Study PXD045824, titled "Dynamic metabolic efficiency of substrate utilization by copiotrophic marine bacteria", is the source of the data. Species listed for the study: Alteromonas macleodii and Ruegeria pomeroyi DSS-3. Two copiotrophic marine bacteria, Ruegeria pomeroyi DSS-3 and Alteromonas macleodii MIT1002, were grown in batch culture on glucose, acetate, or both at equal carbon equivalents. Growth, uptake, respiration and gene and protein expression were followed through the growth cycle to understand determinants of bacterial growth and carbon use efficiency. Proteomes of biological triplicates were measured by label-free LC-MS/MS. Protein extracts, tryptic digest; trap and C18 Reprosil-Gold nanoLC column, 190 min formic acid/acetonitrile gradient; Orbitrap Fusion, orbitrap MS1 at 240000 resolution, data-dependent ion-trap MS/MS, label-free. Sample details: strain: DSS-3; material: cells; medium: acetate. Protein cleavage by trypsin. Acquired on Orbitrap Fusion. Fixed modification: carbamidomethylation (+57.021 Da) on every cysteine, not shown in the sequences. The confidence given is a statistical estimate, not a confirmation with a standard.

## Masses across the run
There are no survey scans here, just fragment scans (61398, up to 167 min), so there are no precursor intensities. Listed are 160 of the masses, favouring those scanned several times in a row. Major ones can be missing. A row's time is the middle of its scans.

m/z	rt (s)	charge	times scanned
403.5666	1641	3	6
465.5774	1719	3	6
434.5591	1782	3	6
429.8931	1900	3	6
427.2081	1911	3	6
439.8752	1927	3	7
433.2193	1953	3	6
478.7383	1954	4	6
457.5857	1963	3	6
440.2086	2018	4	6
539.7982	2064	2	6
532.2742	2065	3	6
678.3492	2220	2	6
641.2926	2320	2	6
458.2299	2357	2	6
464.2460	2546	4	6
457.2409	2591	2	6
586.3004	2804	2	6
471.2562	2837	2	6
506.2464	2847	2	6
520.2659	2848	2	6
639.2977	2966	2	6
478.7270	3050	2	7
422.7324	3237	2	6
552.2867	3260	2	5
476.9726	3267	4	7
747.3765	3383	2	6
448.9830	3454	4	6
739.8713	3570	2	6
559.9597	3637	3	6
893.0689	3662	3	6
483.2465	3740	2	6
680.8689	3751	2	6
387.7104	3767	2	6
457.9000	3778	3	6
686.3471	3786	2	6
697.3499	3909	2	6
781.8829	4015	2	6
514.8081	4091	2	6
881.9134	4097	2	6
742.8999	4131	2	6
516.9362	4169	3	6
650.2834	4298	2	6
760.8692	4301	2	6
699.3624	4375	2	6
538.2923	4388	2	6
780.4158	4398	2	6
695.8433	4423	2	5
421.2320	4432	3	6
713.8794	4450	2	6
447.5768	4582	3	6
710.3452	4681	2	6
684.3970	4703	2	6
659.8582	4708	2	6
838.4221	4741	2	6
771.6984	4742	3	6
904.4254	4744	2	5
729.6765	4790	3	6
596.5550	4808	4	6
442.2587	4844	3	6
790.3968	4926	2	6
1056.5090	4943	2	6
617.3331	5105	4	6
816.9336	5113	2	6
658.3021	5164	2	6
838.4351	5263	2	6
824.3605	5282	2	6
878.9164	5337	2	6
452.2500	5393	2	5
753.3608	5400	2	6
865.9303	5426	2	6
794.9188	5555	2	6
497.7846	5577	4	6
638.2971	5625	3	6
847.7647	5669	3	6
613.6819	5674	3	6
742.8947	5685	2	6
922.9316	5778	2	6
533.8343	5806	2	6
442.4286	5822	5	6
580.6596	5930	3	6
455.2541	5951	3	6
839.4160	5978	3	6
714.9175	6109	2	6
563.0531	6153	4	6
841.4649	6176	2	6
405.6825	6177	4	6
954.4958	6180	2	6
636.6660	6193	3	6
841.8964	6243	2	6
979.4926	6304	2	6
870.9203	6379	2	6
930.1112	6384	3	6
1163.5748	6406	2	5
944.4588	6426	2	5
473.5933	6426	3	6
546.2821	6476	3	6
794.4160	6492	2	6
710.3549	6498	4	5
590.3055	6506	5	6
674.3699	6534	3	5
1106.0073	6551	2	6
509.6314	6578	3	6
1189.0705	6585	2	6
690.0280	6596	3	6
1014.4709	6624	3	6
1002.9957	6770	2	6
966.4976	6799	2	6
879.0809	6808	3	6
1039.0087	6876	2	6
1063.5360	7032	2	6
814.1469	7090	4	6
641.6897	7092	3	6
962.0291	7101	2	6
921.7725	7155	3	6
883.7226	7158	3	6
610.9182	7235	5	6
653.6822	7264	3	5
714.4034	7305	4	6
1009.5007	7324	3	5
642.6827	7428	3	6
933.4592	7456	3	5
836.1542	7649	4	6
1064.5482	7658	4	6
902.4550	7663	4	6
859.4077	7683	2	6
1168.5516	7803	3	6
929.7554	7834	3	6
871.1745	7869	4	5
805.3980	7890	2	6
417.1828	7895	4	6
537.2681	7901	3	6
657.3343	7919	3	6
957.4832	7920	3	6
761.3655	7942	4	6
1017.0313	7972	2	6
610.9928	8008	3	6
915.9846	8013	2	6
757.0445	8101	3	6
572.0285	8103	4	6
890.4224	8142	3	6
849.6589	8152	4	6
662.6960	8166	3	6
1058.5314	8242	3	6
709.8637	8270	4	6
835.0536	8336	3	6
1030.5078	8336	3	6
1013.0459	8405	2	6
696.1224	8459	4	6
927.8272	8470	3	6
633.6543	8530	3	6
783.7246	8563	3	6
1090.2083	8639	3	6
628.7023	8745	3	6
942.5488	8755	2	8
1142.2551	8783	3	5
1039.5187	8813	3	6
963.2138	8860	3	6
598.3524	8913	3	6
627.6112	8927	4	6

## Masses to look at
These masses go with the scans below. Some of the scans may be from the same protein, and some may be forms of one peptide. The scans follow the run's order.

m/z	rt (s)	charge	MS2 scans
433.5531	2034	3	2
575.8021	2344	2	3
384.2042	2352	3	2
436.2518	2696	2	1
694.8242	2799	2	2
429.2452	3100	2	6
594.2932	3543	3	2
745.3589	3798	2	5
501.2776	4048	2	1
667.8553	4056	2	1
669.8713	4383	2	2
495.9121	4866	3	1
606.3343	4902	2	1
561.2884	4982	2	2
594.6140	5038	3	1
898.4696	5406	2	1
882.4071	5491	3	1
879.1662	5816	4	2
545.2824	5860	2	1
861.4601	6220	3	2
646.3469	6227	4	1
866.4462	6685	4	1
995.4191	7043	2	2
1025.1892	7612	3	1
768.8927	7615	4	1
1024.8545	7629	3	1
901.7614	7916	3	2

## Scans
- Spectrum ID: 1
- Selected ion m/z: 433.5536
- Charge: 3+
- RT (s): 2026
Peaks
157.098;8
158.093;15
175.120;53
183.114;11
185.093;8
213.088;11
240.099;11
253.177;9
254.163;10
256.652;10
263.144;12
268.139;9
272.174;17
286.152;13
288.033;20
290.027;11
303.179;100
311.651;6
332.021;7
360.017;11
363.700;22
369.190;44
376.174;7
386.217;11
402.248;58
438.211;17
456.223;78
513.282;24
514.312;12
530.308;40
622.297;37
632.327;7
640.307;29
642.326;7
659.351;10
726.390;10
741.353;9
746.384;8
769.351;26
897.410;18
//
Annotated peaks: 157.10 [int. VG]; 158.09 [y1-NH3]; 175.12 [y1]; 185.09 [int. SP]; 213.09 [int. PD]; 254.16 [b2]; 268.14 [b5-H2O++]; 286.15 [y3-NH3]; 303.18 [y3]; 311.65 [b6-H2O++]; 369.19 [b3]; 376.17 [b7-H2O++]; 402.25 [y4]; 438.21 [b4-H2O]; 456.22 [b4]; 513.28 [y5-NH3]; 530.31 [y5]; 622.30 [b6-H2O]; 640.31 [b6]; 642.33 [y6-NH3]; 659.35 [y6]; 741.35 [a7]; 746.38 [y7]; 769.35 [b7]; 897.41 [b8]
Interpretation: RPDSPSEQVGAR
Chance of being right: 0.99
Source protein: DNA ligase (ligA, Q5LST6)

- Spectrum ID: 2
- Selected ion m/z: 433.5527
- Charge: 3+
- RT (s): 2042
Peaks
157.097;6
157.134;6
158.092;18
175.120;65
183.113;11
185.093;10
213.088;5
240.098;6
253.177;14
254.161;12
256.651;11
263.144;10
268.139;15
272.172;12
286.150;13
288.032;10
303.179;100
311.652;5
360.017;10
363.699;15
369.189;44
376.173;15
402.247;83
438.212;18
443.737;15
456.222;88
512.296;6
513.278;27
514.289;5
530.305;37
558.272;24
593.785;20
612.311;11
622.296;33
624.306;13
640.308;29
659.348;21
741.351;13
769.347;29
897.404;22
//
The same precursor as scan 1 and at about the same time. Shared peaks include scan 1's b6, b7, b8, y1, y3, y4, y5 and y6.
Annotated peaks: 157.10 [int. VG]; 158.09 [y1-NH3]; 175.12 [y1]; 185.09 [int. SP]; 213.09 [int. PD]; 254.16 [b2]; 268.14 [b5-H2O++]; 286.15 [y3-NH3]; 303.18 [y3]; 311.65 [b6-H2O++]; 369.19 [b3]; 376.17 [b7-H2O++]; 402.25 [y4]; 438.21 [b4-H2O]; 456.22 [b4]; 513.28 [y5-NH3]; 530.31 [y5]; 612.31 [a6]; 622.30 [b6-H2O]; 640.31 [b6]; 659.35 [y6]; 741.35 [a7]; 769.35 [b7]; 897.40 [b8]
Interpretation: RPDSPSEQVGAR
Chance of being right: 0.99
Source protein: DNA ligase (ligA, Q5LST6)

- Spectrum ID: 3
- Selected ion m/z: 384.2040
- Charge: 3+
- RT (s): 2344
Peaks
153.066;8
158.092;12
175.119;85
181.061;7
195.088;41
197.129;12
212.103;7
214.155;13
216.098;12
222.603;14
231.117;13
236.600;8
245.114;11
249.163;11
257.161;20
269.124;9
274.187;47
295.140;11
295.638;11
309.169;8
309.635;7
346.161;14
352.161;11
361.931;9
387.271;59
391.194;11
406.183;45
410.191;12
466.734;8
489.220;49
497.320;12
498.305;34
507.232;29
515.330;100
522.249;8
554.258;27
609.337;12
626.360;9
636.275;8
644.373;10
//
Annotated peaks: 158.09 [y1-NH3]; 175.12 [y1]; 195.09 [b2]; 212.10 [int. PN]; 216.10 [int. NT]; 245.11 [b5-H2O++]; 257.16 [y2-NH3]; 269.12 [int. GPN]; 274.19 [y2]; 309.64 [b6-H2O++]; 387.27 [y3]; 406.18 [b4]; 489.22 [b5-H2O]; 497.32 [y4-H2O]; 498.31 [y4-NH3]; 507.23 [b5]; 515.33 [y4]; 626.36 [y5-H2O]; 636.28 [b6]; 644.37 [y5]
Interpretation: HGPNTEQIVR
Chance of being right: 0.99
Source protein: Uncharacterized protein (SPO3814, Q5LLV7)

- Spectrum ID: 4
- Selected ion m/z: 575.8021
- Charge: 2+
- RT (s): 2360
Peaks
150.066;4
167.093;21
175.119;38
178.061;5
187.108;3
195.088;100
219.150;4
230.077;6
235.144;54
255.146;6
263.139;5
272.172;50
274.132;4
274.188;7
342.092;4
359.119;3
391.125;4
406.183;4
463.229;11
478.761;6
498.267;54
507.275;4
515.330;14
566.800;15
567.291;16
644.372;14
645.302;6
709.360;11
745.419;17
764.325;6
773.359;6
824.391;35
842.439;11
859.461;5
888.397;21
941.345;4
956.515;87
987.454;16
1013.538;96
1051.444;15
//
Same neutral mass as scan 3, at another charge and at about the same time. Recurring here: scan 3's b2, b4, y1, y2, y4 and y5.
Annotated peaks: 167.09 [a2]; 175.12 [y1]; 195.09 [b2]; 274.13 [b3-H2O]; 274.19 [y2]; 406.18 [b4]; 478.76 [y8++]; 498.27 [y9-H2O++]; 507.28 [y9++]; 515.33 [y4]; 566.80 [precursor-H2O++]; 567.29 [precursor-NH3++]; 644.37 [y5]; 745.42 [y6]; 764.33 [b7]; 842.44 [y7-NH3]; 859.46 [y7]; 956.52 [y8]; 1013.54 [y9]
Interpretation: HGPNTEQIVR
Chance of being right: 0.99
Source protein: Uncharacterized protein (SPO3814, Q5LLV7)

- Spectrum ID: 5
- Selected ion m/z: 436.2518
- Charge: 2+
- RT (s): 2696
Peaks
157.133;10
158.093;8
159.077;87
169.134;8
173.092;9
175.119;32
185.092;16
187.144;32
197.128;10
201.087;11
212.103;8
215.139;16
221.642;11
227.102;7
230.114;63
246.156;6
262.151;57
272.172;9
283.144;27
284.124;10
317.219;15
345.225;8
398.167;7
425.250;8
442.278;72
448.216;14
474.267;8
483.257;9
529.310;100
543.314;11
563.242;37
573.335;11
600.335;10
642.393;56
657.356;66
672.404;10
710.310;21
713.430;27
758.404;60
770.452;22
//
Annotated peaks: 158.09 [y1-NH3]; 159.08 [b2]; 169.13 [int. PV-CO]; 175.12 [y1]; 185.09 [int. SP]; 197.13 [int. PV]; 212.10 [b3-H2O]; 221.64 [y4++]; 230.11 [b3]; 246.16 [y2]; 345.23 [y3]; 425.25 [y4-NH3]; 442.28 [y4]; 529.31 [y5]; 642.39 [y6]; 713.43 [y7]; 770.45 [y8]
Interpretation: TGALSPVAR
Chance of being right: 0.99
Source protein: DNA ligase (ligA, Q5LST6)

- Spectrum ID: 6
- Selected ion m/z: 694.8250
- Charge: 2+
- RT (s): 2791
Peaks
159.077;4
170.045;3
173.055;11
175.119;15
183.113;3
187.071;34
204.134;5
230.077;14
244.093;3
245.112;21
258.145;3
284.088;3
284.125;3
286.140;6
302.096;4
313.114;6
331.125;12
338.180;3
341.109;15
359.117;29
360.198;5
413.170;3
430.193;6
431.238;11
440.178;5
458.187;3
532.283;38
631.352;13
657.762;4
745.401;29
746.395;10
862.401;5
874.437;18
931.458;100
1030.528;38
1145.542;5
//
Annotated peaks: 159.08 [int. GE-CO]; 173.06 [b2]; 175.12 [y1]; 187.07 [int. GE]; 230.08 [b3]; 244.09 [int. EN]; 284.09 [int. DGE-H2O]; 286.14 [int. GEV]; 302.10 [int. DGE]; 331.13 [a4]; 341.11 [b4-H2O]; 359.12 [b4]; 360.20 [y3]; 430.19 [a5]; 431.24 [y4]; 440.18 [b5-H2O]; 458.19 [b5]; 532.28 [y5]; 631.35 [y6]; 745.40 [y7]; 874.44 [y8]; 931.46 [y9]; 1030.53 [y10]
Interpretation: GDGEVGENVTANAR
Chance of being right: 0.99
Source protein: DNA ligase (ligA, Q5LST6)

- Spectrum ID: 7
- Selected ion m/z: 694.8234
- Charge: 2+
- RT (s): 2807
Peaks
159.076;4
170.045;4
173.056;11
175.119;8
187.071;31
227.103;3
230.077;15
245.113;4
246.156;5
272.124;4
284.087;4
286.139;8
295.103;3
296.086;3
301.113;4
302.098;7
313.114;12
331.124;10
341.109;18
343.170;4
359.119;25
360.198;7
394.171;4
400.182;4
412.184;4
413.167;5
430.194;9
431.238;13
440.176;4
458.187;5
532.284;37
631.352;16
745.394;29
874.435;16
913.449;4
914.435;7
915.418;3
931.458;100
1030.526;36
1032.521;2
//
The same precursor as scan 6 and at about the same time. Shared peaks include that scan's y3, y4, y5, y6, y7, y8, y9 and y10.
Annotated peaks: 159.08 [int. GE-CO]; 173.06 [b2]; 175.12 [y1]; 187.07 [int. GE]; 230.08 [b3]; 246.16 [y2]; 284.09 [int. DGE-H2O]; 286.14 [int. GEV]; 301.11 [int. GEN]; 302.10 [int. DGE]; 331.12 [a4]; 341.11 [b4-H2O]; 343.17 [y3-NH3]; 359.12 [b4]; 360.20 [y3]; 400.18 [int. VGEN]; 430.19 [a5]; 431.24 [y4]; 440.18 [b5-H2O]; 458.19 [b5]; 532.28 [y5]; 631.35 [y6]; 745.39 [y7]; 874.44 [y8]; 913.45 [y9-H2O]; 914.44 [y9-NH3]; 931.46 [y9]; 1030.53 [y10]
Interpretation: GDGEVGENVTANAR
Chance of being right: 0.99
Source protein: DNA ligase (ligA, Q5LST6)

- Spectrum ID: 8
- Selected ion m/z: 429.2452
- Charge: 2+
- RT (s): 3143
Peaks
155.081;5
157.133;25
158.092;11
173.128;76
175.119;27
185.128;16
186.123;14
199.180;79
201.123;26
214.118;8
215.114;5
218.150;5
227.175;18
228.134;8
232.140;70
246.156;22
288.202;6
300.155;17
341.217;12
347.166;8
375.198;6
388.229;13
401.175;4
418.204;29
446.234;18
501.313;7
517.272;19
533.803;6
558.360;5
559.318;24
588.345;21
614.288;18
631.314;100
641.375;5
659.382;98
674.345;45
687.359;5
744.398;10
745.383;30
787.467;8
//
Annotated peaks: 158.09 [y1-NH3]; 175.12 [y1]; 186.12 [int. NV-CO]; 199.18 [a2]; 214.12 [int. NV]; 215.11 [y2-NH3]; 227.18 [b2]; 228.13 [int. IN]; 232.14 [y2]; 341.22 [b3]; 347.17 [y3]; 401.18 [y4-NH3]; 418.20 [y4]; 517.27 [y5]; 614.29 [y6-NH3]; 631.31 [y6]; 744.40 [y7]
Interpretation: LINVADGR
Chance of being right: 0.99
Source protein: Uncharacterized protein (SPO3814, Q5LLV7)
Probable co-eluting peptide: LADLAEAR [z=2] - 185.13 [b2]; 246.16 [y2]; 300.16 [b3]; 375.20 [y3]; 446.23 [y4]; 559.32 [y5]; 674.35 [y6]; 745.38 [y7]

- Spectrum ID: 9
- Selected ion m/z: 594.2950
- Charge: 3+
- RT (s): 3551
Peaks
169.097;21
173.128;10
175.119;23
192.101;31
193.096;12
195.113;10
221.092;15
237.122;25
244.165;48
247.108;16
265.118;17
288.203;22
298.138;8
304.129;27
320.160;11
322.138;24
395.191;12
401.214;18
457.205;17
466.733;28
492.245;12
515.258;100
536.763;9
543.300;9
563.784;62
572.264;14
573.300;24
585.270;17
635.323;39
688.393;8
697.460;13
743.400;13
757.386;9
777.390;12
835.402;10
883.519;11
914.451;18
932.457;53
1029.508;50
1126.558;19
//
Annotated peaks: 169.10 [int. AP]; 175.12 [y1]; 193.10 [int. GY-CO]; 195.11 [int. PP]; 221.09 [int. GY]; 237.12 [a2]; 247.11 [b2-H2O]; 265.12 [b2]; 298.14 [int. PAE]; 304.13 [b3-H2O]; 320.16 [int. GYV]; 322.14 [b3]; 395.19 [int. PPAE]; 401.21 [y3]; 466.73 [y8++]; 492.25 [int. PPPAE]; 515.26 [y9++]; 563.78 [y10++]; 635.32 [y5]; 835.40 [y7]; 914.45 [y8-H2O]; 932.46 [y8]; 1029.51 [y9]; 1126.56 [y10]
Interpretation: YTGYVAPPPAEPHPER
Chance of being right: 0.99
Source protein: Glycosyl transferase family 28 C-terminal domain-containing protein (SPO0551, Q5LVZ3)

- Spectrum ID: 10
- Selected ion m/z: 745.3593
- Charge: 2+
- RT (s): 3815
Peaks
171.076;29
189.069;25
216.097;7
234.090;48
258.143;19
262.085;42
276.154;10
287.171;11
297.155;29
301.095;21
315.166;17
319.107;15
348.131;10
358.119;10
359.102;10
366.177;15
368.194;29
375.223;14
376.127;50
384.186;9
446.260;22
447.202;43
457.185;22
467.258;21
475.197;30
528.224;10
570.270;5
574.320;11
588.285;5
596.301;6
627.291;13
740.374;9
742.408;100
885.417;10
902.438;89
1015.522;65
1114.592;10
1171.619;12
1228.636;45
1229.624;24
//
Annotated peaks: 216.10 [int. TGG]; 234.09 [a2]; 258.14 [y2-H2O]; 262.09 [b2]; 276.15 [y2]; 297.16 [int. PAQ]; 301.10 [b3-H2O]; 315.17 [int. TGGV]; 319.11 [b3]; 348.13 [a4]; 358.12 [b4-H2O]; 368.19 [int. PAQA]; 375.22 [y3]; 376.13 [b4]; 446.26 [y4]; 447.20 [a5]; 457.19 [b5-H2O]; 467.26 [int. PAQAV]; 475.20 [b5]; 570.27 [b6-H2O]; 574.32 [y5]; 588.29 [b6]; 596.30 [int. PAQAVE]; 742.41 [y7]; 885.42 [y8-NH3]; 902.44 [y8]; 1015.52 [y9]; 1114.59 [y10]; 1171.62 [y11]; 1228.64 [y12]
Interpretation: CTGGVICPAQAVEK
Chance of being right: 0.99
Source protein: DNA ligase (ligA, Q5LST6)

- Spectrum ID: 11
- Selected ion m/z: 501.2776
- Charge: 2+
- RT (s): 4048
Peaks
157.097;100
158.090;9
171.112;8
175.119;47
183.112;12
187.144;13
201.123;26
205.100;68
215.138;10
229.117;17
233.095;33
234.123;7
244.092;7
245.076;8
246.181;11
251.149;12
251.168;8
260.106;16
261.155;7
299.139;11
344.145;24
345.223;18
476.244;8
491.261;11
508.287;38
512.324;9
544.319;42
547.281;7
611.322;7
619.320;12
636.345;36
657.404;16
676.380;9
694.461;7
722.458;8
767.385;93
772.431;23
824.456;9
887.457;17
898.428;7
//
Annotated peaks: 158.09 [y1-NH3]; 175.12 [y1]; 201.12 [a2]; 229.12 [b2]; 344.15 [b3]; 544.32 [y5]; 657.40 [y6]; 772.43 [y7]; 887.46 [y8]
Interpretation: LDDLGLQAR via the M+1 peak
Chance of being right: 0.99
Source protein: DNA ligase (ligA, Q5LST6)

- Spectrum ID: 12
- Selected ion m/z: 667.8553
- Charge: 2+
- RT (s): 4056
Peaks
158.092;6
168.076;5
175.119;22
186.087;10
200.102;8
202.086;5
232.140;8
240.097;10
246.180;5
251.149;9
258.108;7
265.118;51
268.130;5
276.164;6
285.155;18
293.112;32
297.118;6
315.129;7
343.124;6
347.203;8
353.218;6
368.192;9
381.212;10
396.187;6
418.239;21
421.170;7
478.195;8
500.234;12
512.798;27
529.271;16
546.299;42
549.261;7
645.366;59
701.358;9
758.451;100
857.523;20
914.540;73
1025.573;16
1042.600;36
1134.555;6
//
Annotated peaks: 158.09 [y1-NH3]; 175.12 [y1]; 186.09 [int. QG]; 200.10 [int. QA]; 240.10 [int. EQ-H2O]; 258.11 [int. EQ]; 265.12 [a2]; 276.16 [y2]; 285.16 [int. QGV]; 293.11 [b2]; 297.12 [int. EQG-H2O]; 315.13 [int. EQG]; 347.20 [y3]; 418.24 [y4]; 421.17 [b3]; 478.20 [b4]; 512.80 [y10-H2O++]; 529.27 [y5-NH3]; 546.30 [y5]; 645.37 [y6]; 758.45 [y7]; 857.52 [y8]; 914.54 [y9]; 1025.57 [y10-NH3]; 1042.60 [y10]
Interpretation: YEQGVLVQAATR
Chance of being right: 0.99
Source protein: DNA ligase (ligA, Q5LST6)

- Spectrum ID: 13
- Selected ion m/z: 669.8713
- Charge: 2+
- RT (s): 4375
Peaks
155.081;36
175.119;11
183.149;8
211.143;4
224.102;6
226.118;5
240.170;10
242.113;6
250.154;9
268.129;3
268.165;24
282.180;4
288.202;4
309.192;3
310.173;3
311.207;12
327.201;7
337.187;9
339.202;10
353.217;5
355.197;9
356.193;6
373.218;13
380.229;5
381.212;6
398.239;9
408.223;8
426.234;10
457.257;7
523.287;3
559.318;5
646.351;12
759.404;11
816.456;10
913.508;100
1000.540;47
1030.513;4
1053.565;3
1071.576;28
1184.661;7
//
Annotated peaks: 155.08 [b2]; 175.12 [y1]; 183.15 [int. PL-CO]; 211.14 [int. PL]; 224.10 [int. SPG-H2O]; 240.17 [a3]; 242.11 [int. SPG]; 250.15 [b3-H2O]; 268.17 [b3]; 282.18 [int. PLA]; 311.21 [a4]; 339.20 [b4]; 355.20 [int. SPGL]; 356.19 [y3-NH3]; 373.22 [y3]; 398.24 [a5]; 408.22 [b5-H2O]; 426.23 [b5]; 457.26 [y9++]; 523.29 [b6]; 559.32 [y5]; 646.35 [y6]; 816.46 [y8]; 913.51 [y9]; 1000.54 [y10]; 1053.57 [y11-H2O]; 1071.58 [y11]; 1184.66 [y12]
Interpretation: GPLASPGLSSVPTR
Chance of being right: 0.99
Source protein: Uncharacterized protein (SPO3814, Q5LLV7)

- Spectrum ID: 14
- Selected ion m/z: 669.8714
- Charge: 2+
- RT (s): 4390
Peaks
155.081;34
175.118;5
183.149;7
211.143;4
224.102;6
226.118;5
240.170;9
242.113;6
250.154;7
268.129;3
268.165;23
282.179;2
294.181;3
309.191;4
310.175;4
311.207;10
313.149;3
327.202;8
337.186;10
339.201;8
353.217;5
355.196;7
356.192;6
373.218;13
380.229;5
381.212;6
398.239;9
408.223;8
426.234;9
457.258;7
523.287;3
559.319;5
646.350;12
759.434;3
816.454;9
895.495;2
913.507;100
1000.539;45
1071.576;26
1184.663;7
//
Same precursor as scan 13 and at about the same time. Shared peaks include scan 13's y5, y6, y8, y9, y9++, y10, y11 and y12.
Annotated peaks: 155.08 [b2]; 175.12 [y1]; 183.15 [int. PL-CO]; 211.14 [int. PL]; 224.10 [int. SPG-H2O]; 240.17 [a3]; 242.11 [int. SPG]; 250.15 [b3-H2O]; 268.17 [b3]; 282.18 [int. PLA]; 311.21 [a4]; 313.15 [int. ASPG]; 339.20 [b4]; 355.20 [int. SPGL]; 356.19 [y3-NH3]; 373.22 [y3]; 398.24 [a5]; 408.22 [b5-H2O]; 426.23 [b5]; 457.26 [y9++]; 523.29 [b6]; 559.32 [y5]; 646.35 [y6]; 759.43 [y7]; 816.45 [y8]; 895.50 [y9-H2O]; 913.51 [y9]; 1000.54 [y10]; 1071.58 [y11]; 1184.66 [y12]
Interpretation: GPLASPGLSSVPTR
Chance of being right: 0.99
Source protein: Uncharacterized protein (SPO3814, Q5LLV7)

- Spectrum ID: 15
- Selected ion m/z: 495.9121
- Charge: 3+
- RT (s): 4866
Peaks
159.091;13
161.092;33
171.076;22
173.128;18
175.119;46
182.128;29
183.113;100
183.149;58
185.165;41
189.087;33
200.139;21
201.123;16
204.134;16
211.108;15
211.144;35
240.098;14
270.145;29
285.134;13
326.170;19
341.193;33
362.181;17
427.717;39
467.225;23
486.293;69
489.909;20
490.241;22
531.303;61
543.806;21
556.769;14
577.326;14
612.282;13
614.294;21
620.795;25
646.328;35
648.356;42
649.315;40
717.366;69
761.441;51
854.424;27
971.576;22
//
Annotated peaks: 159.09 [W immonium]; 175.12 [y1]; 200.14 [a2]; 211.11 [b2-NH3]; 427.72 [y7++]; 467.23 [b4-H2O]; 489.91 [precursor-H2O+++]; 490.24 [precursor-NH3+++]; 531.30 [y4]; 556.77 [y9-NH3++]; 614.29 [b5-H2O]; 620.80 [y10-H2O++]; 646.33 [y5]; 717.37 [y6]; 854.42 [y7]
Interpretation: QVEQFHADGWIR
Chance of being right: 0.90
Source protein: DNA ligase (ligA, Q5LST6)

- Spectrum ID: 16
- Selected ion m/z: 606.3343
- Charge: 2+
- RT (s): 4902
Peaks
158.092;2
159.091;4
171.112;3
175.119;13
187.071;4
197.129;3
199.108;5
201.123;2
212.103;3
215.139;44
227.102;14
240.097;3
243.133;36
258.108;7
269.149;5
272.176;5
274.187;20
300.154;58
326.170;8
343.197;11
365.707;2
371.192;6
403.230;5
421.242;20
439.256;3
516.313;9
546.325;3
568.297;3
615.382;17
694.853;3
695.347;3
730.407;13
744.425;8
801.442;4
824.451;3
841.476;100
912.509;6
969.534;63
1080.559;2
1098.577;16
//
Annotated peaks: 158.09 [y1-NH3]; 175.12 [y1]; 187.07 [int. EG]; 199.11 [int. PE-CO]; 215.14 [a2]; 227.10 [int. PE]; 240.10 [int. EGA-H2O]; 243.13 [b2]; 258.11 [int. EGA]; 274.19 [y2]; 300.15 [b3]; 326.17 [int. PEV]; 343.20 [a4]; 371.19 [b4]; 403.23 [y3]; 421.24 [y7++]; 439.26 [int. PEVL]; 516.31 [y4]; 568.30 [int. PEVLE]; 615.38 [y5]; 744.43 [y6]; 824.45 [y7-NH3]; 841.48 [y7]; 912.51 [y8]; 969.53 [y9]; 1080.56 [y10-H2O]; 1098.58 [y10]
Interpretation: IEGAPEVLEVR
Chance of being right: 0.99
Source protein: DNA ligase (ligA, Q5LST6)

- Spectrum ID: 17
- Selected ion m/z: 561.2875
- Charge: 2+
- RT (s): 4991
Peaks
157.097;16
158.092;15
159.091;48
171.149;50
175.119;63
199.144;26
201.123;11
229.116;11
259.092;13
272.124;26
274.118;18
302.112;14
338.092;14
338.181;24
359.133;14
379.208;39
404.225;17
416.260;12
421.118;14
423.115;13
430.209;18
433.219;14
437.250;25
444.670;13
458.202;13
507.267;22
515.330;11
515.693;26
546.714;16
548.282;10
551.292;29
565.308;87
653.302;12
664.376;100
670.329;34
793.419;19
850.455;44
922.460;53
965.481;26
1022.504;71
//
Annotated peaks: 157.10 [b2]; 158.09 [y1-NH3]; 159.09 [W immonium]; 175.12 [y1]; 272.12 [b3]; 274.12 [int. DW-CO]; 302.11 [int. DW]; 338.18 [y2]; 359.13 [int. GDW]; 430.21 [a4]; 437.25 [y3]; 458.20 [b4]; 548.28 [y4-NH3]; 565.31 [y4]; 664.38 [y5]; 850.46 [y6]; 965.48 [y7]; 1022.50 [y8]
Interpretation: VGDWVQVYR
Chance of being right: 0.99
Source protein: DNA ligase (ligA, Q5LST6)

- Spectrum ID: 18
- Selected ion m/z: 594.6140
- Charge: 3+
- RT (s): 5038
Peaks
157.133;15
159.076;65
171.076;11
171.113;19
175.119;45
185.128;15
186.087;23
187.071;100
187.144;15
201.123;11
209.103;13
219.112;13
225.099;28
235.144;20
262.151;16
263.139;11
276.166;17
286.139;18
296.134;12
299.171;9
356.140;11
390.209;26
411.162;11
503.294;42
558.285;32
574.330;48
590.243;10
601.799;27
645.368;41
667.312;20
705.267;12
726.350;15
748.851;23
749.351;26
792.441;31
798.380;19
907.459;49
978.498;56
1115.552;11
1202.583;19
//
Annotated peaks: 157.13 [int. AL-CO]; 159.08 [a2]; 175.12 [y1]; 185.13 [int. AL]; 187.07 [b2]; 209.10 [int. HA]; 219.11 [int. FA]; 225.10 [int. SH]; 235.14 [int. VY-CO]; 263.14 [int. VY]; 276.17 [y2]; 286.14 [b3]; 296.13 [int. SHA]; 299.17 [int. ALN]; 356.14 [int. MSH]; 390.21 [y3]; 411.16 [int. SHAD]; 503.29 [y4]; 558.29 [y10++]; 574.33 [y5]; 601.80 [y11++]; 645.37 [y6]; 667.31 [y12++]; 748.85 [y13++]; 749.35 [y13++ iso1]; 792.44 [y7]; 798.38 [y14++]; 907.46 [y8]; 978.50 [y9]; 1115.55 [y10]; 1202.58 [y11]
Interpretation: GEVYMSHADFAALNTR
Chance of being right: 0.99
Source protein: DNA ligase (ligA, Q5LST6)

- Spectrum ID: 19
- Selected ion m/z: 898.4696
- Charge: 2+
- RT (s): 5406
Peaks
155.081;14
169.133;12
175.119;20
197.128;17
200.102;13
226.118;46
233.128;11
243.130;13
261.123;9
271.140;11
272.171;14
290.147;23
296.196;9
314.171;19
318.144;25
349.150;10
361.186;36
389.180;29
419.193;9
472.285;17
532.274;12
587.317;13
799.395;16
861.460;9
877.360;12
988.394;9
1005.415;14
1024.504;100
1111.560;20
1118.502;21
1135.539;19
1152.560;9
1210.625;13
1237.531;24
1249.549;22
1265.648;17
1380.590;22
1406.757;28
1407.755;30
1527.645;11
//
Annotated peaks: no assignments
Interpretation: unassigned

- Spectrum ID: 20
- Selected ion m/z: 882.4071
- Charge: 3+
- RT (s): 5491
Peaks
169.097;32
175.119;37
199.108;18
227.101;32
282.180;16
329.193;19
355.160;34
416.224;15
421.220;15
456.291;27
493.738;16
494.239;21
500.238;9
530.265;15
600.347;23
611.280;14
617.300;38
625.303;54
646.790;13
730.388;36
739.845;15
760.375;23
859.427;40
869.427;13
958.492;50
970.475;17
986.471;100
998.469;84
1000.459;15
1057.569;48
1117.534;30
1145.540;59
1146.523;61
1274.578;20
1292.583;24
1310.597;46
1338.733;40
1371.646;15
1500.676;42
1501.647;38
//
Annotated peaks: 169.10 [int. PA]; 175.12 [y1]; 199.11 [int. PE-CO]; 227.10 [int. PE]; 282.18 [int. PAI]; 355.16 [int. PEQ]; 456.29 [y4]; 493.74 [y9++]; 494.24 [b5-NH3]; 600.35 [y6]; 625.30 [b6]; 760.38 [y7]; 869.43 [b8]; 970.48 [a9]; 986.47 [y9]; 998.47 [b9]; 1145.54 [b10]; 1146.52 [y10]; 1274.58 [y11]; 1371.65 [b12]; 1500.68 [y13]
Interpretation: RPEGANPFEFPEQCPECGSPAIR
Chance of being right: 0.90
Source protein: DNA ligase (ligA, Q5LST6)

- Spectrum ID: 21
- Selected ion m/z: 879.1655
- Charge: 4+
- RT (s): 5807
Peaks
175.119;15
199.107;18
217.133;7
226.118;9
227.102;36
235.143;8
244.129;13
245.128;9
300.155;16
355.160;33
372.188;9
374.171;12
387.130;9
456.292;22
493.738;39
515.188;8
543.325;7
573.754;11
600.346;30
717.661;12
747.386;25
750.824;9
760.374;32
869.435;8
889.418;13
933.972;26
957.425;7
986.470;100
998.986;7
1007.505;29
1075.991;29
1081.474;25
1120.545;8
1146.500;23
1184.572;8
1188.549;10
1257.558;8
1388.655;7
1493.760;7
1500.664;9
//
Relative to scan 20, this peptide measures about 868.43 Da heavier. Shared peaks include that scan's y1, y4, y6, y7, y9, y9++, y10 and y13. Moved by the same mass: that scan's b6 to 1493.76 (b14 here).
Annotated peaks: 175.12 [y1]; 199.11 [int. PE-CO]; 217.13 [int. PF-CO]; 227.10 [int. PE]; 245.13 [int. PF]; 300.16 [b3]; 355.16 [int. PEQ]; 374.17 [int. PFE]; 387.13 [int. CPE]; 456.29 [y4]; 493.74 [y9++]; 515.19 [int. PEQC]; 543.33 [y5]; 573.75 [y10++]; 600.35 [y6]; 747.39 [b14++]; 750.82 [y13++]; 760.37 [y7]; 889.42 [y8]; 933.97 [b17++]; 986.47 [y9]; 998.99 [b18-NH3++]; 1007.51 [b18++]; 1120.55 [b20++]; 1146.50 [y10]; 1184.57 [b21++]; 1493.76 [b14]; 1500.66 [y13]
Interpretation: IADVDLNKRPEGANPFEFPEQCPECGSPAIR
Chance of being right: 0.90
Source protein: DNA ligase (ligA, Q5LST6)

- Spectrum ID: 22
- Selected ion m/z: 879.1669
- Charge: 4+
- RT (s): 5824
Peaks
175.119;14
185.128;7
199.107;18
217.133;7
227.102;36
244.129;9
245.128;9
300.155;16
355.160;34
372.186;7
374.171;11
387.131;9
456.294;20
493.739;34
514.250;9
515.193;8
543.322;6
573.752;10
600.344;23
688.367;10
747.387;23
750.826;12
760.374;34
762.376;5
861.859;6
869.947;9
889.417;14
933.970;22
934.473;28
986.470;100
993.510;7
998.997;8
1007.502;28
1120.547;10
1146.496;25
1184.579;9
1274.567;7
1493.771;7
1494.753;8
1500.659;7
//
Same precursor as scan 21 and at about the same time. Recurring here: that scan's y7, y8, y9, y9++, y10, y10++, y13 and y13++.
Annotated peaks: 175.12 [y1]; 185.13 [b2]; 199.11 [int. PE-CO]; 217.13 [int. PF-CO]; 227.10 [int. PE]; 245.13 [int. PF]; 300.16 [b3]; 355.16 [int. PEQ]; 374.17 [int. PFE]; 387.13 [int. CPE]; 456.29 [y4]; 493.74 [y9++]; 514.25 [b5]; 515.19 [int. PEQC]; 543.32 [y5]; 573.75 [y10++]; 600.34 [y6]; 747.39 [b14++]; 750.83 [y13++]; 760.37 [y7]; 889.42 [y8]; 933.97 [b17++]; 934.47 [b17++ iso1]; 986.47 [y9]; 999.00 [b18-NH3++]; 1007.50 [b18++]; 1120.55 [b20++]; 1146.50 [y10]; 1184.58 [b21++]; 1274.57 [y11]; 1493.77 [b14]; 1500.66 [y13]
Interpretation: IADVDLNKRPEGANPFEFPEQCPECGSPAIR
Chance of being right: 0.99
Source protein: DNA ligase (ligA, Q5LST6)

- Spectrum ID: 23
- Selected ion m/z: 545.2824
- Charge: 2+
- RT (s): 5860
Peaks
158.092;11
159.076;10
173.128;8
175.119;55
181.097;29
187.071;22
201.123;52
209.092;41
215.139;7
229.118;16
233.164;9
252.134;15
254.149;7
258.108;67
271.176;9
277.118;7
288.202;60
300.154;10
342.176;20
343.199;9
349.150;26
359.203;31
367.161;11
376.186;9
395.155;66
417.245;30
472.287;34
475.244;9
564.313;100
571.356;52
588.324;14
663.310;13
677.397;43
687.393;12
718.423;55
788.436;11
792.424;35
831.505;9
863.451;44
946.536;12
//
Annotated peaks: 158.09 [y1-NH3]; 159.08 [int. AD-CO]; 175.12 [y1]; 187.07 [int. AD]; 201.12 [int. DI-CO]; 209.09 [b2-H2O]; 229.12 [int. DI]; 271.18 [y2-NH3]; 277.12 [int. FE]; 288.20 [y2]; 300.15 [int. ADI]; 376.19 [int. DIF]; 395.16 [b4-H2O]; 417.25 [y3]; 564.31 [y4]; 677.40 [y5]; 792.42 [y6]
Interpretation: EPADIFELR
Chance of being right: 0.99
Source protein: DNA ligase (ligA, Q5LST6)

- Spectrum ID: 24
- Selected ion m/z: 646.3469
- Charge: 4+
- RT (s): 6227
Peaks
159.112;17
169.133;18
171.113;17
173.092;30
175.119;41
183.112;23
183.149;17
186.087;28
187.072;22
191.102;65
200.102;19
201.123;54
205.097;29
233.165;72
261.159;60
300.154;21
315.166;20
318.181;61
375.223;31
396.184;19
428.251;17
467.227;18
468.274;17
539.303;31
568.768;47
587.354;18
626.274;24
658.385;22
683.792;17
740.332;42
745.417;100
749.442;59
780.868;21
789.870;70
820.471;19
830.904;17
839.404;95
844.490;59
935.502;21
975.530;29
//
Annotated peaks: 175.12 [y1]; 780.87 [y14++]
Interpretation: LTPVTVGGVVVSNATLHNEDYIAGR
Chance of being right: 0.60
Alternative assignments: other, 0.40
Source protein: DNA ligase (ligA, Q5LST6), if the peptide is right
Probable co-eluting peptide: GFLMVSATPLTR [z=2] - 205.10 [b2]; 318.18 [b3]; 587.35 [y5]; 658.39 [y6]; 745.42 [y7]; 844.49 [y8]; 975.53 [y9]

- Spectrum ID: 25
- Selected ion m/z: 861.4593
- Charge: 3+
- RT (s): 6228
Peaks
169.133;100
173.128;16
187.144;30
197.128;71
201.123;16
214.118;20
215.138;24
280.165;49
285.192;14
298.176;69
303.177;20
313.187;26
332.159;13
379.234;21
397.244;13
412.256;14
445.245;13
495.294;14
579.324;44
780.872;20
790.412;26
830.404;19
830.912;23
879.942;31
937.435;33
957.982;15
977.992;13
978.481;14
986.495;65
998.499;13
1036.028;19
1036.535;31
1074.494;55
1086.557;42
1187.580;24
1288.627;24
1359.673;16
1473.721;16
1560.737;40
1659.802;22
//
Annotated peaks: 173.13 [int. VT-CO]; 187.14 [a2]; 197.13 [b2-H2O]; 201.12 [int. VT]; 214.12 [int. VGG]; 215.14 [b2]; 280.17 [int. TPV-H2O]; 298.18 [int. TPV]; 303.18 [y3]; 313.19 [int. VGGV]; 397.24 [int. PVTV]; 579.32 [y5]; 780.87 [y14++]; 830.40 [y15++]; 830.91 [y15++ iso1]; 879.94 [y16++]; 937.44 [y8]; 957.98 [y18++]; 977.99 [y19-NH3++]; 986.50 [y19++]; 1036.03 [y20++]; 1036.54 [y20++ iso1]; 1074.49 [y9]; 1086.56 [y21++]; 1187.58 [y10]; 1288.63 [y11]; 1359.67 [y12]; 1473.72 [y13]; 1560.74 [y14]; 1659.80 [y15]
Interpretation: LTPVTVGGVVVSNATLHNEDYIAGR
Chance of being right: 0.99
Source protein: DNA ligase (ligA, Q5LST6)

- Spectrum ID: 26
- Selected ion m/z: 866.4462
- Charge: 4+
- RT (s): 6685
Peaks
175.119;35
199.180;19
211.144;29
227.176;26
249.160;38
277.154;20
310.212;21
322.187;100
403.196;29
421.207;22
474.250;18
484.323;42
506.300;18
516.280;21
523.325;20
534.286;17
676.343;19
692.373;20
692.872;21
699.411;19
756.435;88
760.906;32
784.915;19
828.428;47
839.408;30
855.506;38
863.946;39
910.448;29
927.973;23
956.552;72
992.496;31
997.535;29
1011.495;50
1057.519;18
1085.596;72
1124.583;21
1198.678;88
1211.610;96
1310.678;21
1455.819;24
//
Annotated peaks: 175.12 [y1]; 199.18 [a2]; 227.18 [b2]; 322.19 [y2]; 523.33 [b6-H2O]; 692.37 [y12++]; 692.87 [y12++ iso1]; 784.92 [y14++]; 828.43 [y15++]; 863.95 [y16++]; 927.97 [y17++]; 992.50 [y18++]; 997.54 [b11]
Interpretation: LLVGGTQAGAEVAALQEQASNAPVTVEPARPDFR
Chance of being right: 0.90
Source protein: Glycosyl transferase family 28 C-terminal domain-containing protein (SPO0551, Q5LVZ3)

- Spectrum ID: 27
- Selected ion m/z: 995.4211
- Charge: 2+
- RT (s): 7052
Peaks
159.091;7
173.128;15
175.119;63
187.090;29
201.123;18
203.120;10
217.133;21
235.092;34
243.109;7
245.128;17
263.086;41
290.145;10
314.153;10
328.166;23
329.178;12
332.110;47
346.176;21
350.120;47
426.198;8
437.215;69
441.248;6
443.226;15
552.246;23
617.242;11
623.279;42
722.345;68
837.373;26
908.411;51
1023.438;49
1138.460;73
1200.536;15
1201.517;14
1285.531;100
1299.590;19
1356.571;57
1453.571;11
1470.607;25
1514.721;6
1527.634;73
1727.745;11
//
Annotated peaks: 173.13 [int. SL-CO]; 175.12 [y1]; 201.12 [int. SL]; 235.09 [a2]; 243.11 [int. GNA]; 263.09 [b2]; 290.15 [y2]; 332.11 [b3-H2O]; 350.12 [b3]; 437.22 [y3]; 552.25 [y4]; 617.24 [b6-NH3]; 623.28 [y5]; 722.35 [y6]; 837.37 [y7]; 908.41 [y8]; 1023.44 [y9]; 1138.46 [y10]; 1285.53 [y11]; 1356.57 [y12]; 1470.61 [y13]; 1527.63 [y14]; 1727.75 [y16]
Interpretation: MMSLGNAFDDADVADFDR
Chance of being right: 0.99
Source protein: DNA ligase (ligA, Q5LST6)

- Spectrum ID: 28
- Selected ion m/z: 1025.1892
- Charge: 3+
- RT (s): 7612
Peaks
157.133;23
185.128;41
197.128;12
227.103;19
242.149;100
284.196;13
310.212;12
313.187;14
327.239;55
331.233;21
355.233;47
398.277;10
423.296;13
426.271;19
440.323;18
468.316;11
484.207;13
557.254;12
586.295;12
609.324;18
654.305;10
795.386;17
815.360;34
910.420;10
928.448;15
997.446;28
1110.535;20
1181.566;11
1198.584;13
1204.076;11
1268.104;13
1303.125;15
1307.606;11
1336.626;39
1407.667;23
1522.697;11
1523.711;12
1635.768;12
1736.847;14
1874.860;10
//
Annotated peaks: 157.13 [a2]; 185.13 [b2]; 227.10 [int. PE]; 242.15 [b3]; 284.20 [int. GLL]; 313.19 [int. LAQ]; 327.24 [a4]; 331.23 [y3]; 355.23 [b4]; 426.27 [int. LLAQ]; 440.32 [a5]; 468.32 [b5]; 609.32 [y5]; 795.39 [y7]; 910.42 [y8]; 928.45 [y17-H2O++]; 997.45 [y9]; 1110.54 [y10]; 1303.13 [y24++]; 1336.63 [y12]; 1407.67 [y13]; 1522.70 [y14]; 1523.71 [y14 iso1]; 1635.77 [y15]
Interpretation: LAGLLAQANLAYHTLDAPEISDADYDALK via the M+1 peak
Chance of being right: 0.95
Alternative assignments: LAGLLAQAN[Deamidated]LAYHTLDAPEISDADYDALK, 0.05
The 1 Da shift has two readings: isotope or deamidation.
Source protein: DNA ligase (ligA, Q5LST6)

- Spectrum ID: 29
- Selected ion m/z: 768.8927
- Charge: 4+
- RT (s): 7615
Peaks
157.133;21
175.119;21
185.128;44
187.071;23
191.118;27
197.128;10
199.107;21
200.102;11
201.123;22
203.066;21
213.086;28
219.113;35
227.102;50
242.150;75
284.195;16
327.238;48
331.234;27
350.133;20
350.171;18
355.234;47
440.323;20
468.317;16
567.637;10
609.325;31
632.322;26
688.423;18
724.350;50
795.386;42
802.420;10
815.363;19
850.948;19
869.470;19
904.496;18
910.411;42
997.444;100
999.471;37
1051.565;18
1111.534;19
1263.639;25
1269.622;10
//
Annotated peaks: 157.13 [a2]; 185.13 [b2]; 187.07 [int. DA]; 199.11 [int. PE-CO]; 200.10 [int. AQ]; 201.12 [int. IS]; 203.07 [int. SD]; 227.10 [int. PE]; 242.15 [b3]; 284.20 [int. GLL]; 327.24 [a4]; 331.23 [y3]; 350.13 [int. ADY]; 355.23 [b4]; 440.32 [a5]; 468.32 [b5]; 609.33 [y5]; 724.35 [y6]; 795.39 [y7]; 910.41 [y8]; 997.44 [y9]
Interpretation: LAGLLAQANLAYHTLDAPEISDADYDALK
Chance of being right: 0.90
Source protein: DNA ligase (ligA, Q5LST6)
Probable co-eluting peptide: AFVSYVMAGDPDFDTSLELVK [z=3] - 219.11 [b2]; 688.42 [y6]; 904.50 [y8]; 1051.57 [y9]; 1263.64 [y11]

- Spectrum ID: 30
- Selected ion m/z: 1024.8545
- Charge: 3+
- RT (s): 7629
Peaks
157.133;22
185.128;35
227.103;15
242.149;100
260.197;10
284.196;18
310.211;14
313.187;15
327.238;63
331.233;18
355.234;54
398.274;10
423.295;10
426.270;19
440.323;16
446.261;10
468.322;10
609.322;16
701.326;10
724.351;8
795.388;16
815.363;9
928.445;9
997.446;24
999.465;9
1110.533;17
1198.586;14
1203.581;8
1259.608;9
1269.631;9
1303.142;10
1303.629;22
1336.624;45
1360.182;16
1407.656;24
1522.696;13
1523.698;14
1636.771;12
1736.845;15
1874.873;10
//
Same neutral mass as scan 29, in a different charge state and at about the same time. The peaks in common include scan 29's b3, b4, b5, y3, y5, y6, y7 and y9.
Annotated peaks: 157.13 [a2]; 185.13 [b2]; 227.10 [int. PE]; 242.15 [b3]; 260.20 [y2]; 284.20 [int. GLL]; 313.19 [int. LAQ]; 327.24 [a4]; 331.23 [y3]; 355.23 [b4]; 426.27 [int. LLAQ]; 440.32 [a5]; 446.26 [y4]; 468.32 [b5]; 609.32 [y5]; 724.35 [y6]; 795.39 [y7]; 928.45 [y17-H2O++]; 997.45 [y9]; 1110.53 [y10]; 1203.58 [y22++]; 1336.62 [y12]; 1407.66 [y13]; 1522.70 [y14]; 1523.70 [y14 iso1]
Interpretation: LAGLLAQANLAYHTLDAPEISDADYDALK
Chance of being right: 0.99
Source protein: DNA ligase (ligA, Q5LST6)

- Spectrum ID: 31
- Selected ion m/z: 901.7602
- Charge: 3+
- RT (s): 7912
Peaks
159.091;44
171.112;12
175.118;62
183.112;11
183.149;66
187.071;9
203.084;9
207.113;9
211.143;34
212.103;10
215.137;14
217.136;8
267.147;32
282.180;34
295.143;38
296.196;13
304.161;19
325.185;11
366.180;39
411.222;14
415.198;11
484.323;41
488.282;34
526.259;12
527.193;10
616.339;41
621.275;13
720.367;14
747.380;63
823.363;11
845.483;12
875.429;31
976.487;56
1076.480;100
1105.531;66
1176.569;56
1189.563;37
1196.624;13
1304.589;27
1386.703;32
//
Annotated peaks: 159.09 [W immonium]; 175.12 [y1]; 183.15 [int. PL-CO]; 187.07 [int. GE]; 211.14 [int. PL]; 267.15 [a2]; 282.18 [int. PLA]; 295.14 [b2]; 304.16 [y2]; 366.18 [b3]; 411.22 [int. EPLA]; 488.28 [y4]; 616.34 [y5]; 747.38 [y6]; 976.49 [y8]; 1105.53 [y9]; 1176.57 [y10]; 1386.70 [y12]
Interpretation: FFAYSWGELSEPLAETQMQAIER
Chance of being right: 0.99
Source protein: DNA ligase (ligA, Q5LST6)

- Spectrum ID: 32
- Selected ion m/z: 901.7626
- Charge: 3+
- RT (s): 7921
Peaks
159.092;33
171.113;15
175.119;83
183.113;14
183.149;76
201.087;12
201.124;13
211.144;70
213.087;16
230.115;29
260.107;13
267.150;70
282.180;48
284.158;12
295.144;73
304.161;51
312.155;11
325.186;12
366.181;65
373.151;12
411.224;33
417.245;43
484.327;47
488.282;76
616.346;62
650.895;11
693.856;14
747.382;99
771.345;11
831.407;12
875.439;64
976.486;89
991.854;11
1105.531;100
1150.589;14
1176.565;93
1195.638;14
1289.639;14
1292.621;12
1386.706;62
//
The same precursor as scan 31 and at about the same time. Recurring here: that scan's y2, y4, y5, y6, y8, y9, y10 and y12.
Annotated peaks: 159.09 [W immonium]; 175.12 [y1]; 183.11 [int. LS-H2O]; 183.15 [int. PL-CO]; 201.09 [int. AE]; 201.12 [int. LS]; 211.14 [int. PL]; 230.12 [int. TQ]; 260.11 [int. QM]; 267.15 [a2]; 282.18 [int. PLA]; 295.14 [b2]; 304.16 [y2]; 366.18 [b3]; 373.15 [int. WGE]; 411.22 [int. EPLA]; 417.25 [y3]; 488.28 [y4]; 616.35 [y5]; 693.86 [y12++]; 747.38 [y6]; 875.44 [y7]; 976.49 [y8]; 1105.53 [y9]; 1176.57 [y10]; 1386.71 [y12]
Interpretation: FFAYSWGELSEPLAETQMQAIER
Chance of being right: 0.99
Source protein: DNA ligase (ligA, Q5LST6)

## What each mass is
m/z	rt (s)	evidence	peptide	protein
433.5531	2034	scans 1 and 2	RPDSPSEQVGAR	ligA
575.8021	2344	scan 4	HGPNTEQIVR	Uncharacterized protein (Q5LLV7)
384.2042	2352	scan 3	HGPNTEQIVR	Uncharacterized protein (Q5LLV7)
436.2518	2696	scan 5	TGALSPVAR	ligA
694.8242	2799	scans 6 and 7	GDGEVGENVTANAR	ligA
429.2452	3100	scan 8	LINVADGR	Uncharacterized protein (Q5LLV7)
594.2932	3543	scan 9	YTGYVAPPPAEPHPER	Glycosyl transferase family 28 C-terminal domain-containing protein (Q5LVZ3)
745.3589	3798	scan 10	CTGGVICPAQAVEK	ligA
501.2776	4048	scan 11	LDDLGLQAR via the M+1 peak	ligA
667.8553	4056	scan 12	YEQGVLVQAATR	ligA
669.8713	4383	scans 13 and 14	GPLASPGLSSVPTR	Uncharacterized protein (Q5LLV7)
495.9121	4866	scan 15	QVEQFHADGWIR	ligA
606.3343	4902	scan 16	IEGAPEVLEVR	ligA
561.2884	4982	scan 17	VGDWVQVYR	ligA
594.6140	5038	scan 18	GEVYMSHADFAALNTR	ligA
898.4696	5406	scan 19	unknown	-
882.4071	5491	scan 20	RPEGANPFEFPEQCPECGSPAIR	ligA
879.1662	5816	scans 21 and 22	IADVDLNKRPEGANPFEFPEQCPECGSPAIR	ligA
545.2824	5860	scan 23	EPADIFELR	ligA
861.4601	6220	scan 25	LTPVTVGGVVVSNATLHNEDYIAGR	ligA
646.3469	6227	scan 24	LTPVTVGGVVVSNATLHNEDYIAGR (uncertain)	ligA, if the peptide is right
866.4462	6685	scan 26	LLVGGTQAGAEVAALQEQASNAPVTVEPARPDFR	Glycosyl transferase family 28 C-terminal domain-containing protein (Q5LVZ3)
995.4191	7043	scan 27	MMSLGNAFDDADVADFDR	ligA
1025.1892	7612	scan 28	LAGLLAQANLAYHTLDAPEISDADYDALK via the M+1 peak	ligA
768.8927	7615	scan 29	LAGLLAQANLAYHTLDAPEISDADYDALK	ligA
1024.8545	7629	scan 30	LAGLLAQANLAYHTLDAPEISDADYDALK	ligA
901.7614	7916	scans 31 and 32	FFAYSWGELSEPLAETQMQAIER	ligA

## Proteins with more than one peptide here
- Scans 1, 2, 5, 6, 7, 10, 11, 12, 15, 16, 17, 18, 20, 21, 22, 23, 25, 27, 28, 29, 30, 31 and 32: 17 peptides of DNA ligase (ligA, Q5LST6). These scans cover residues 13-41, 56-67, 81-98, 129-154, 163-189, 224-246, 292-300, 335-368, 383-391, 399-429, 438-451 and 470-490 of its 739 residues. Scan 24 may belong here too.
- Scans 3, 4, 8, 13 and 14: 3 peptides of Uncharacterized protein (SPO3814, Q5LLV7). These scans cover residues 49-56, 84-97 and 187-196 of its 253 residues.
- Scans 9 and 26: 2 peptides of Glycosyl transferase family 28 C-terminal domain-containing protein (SPO0551, Q5LVZ3). These scans cover residues 190-205 and 242-275 of its 379 residues.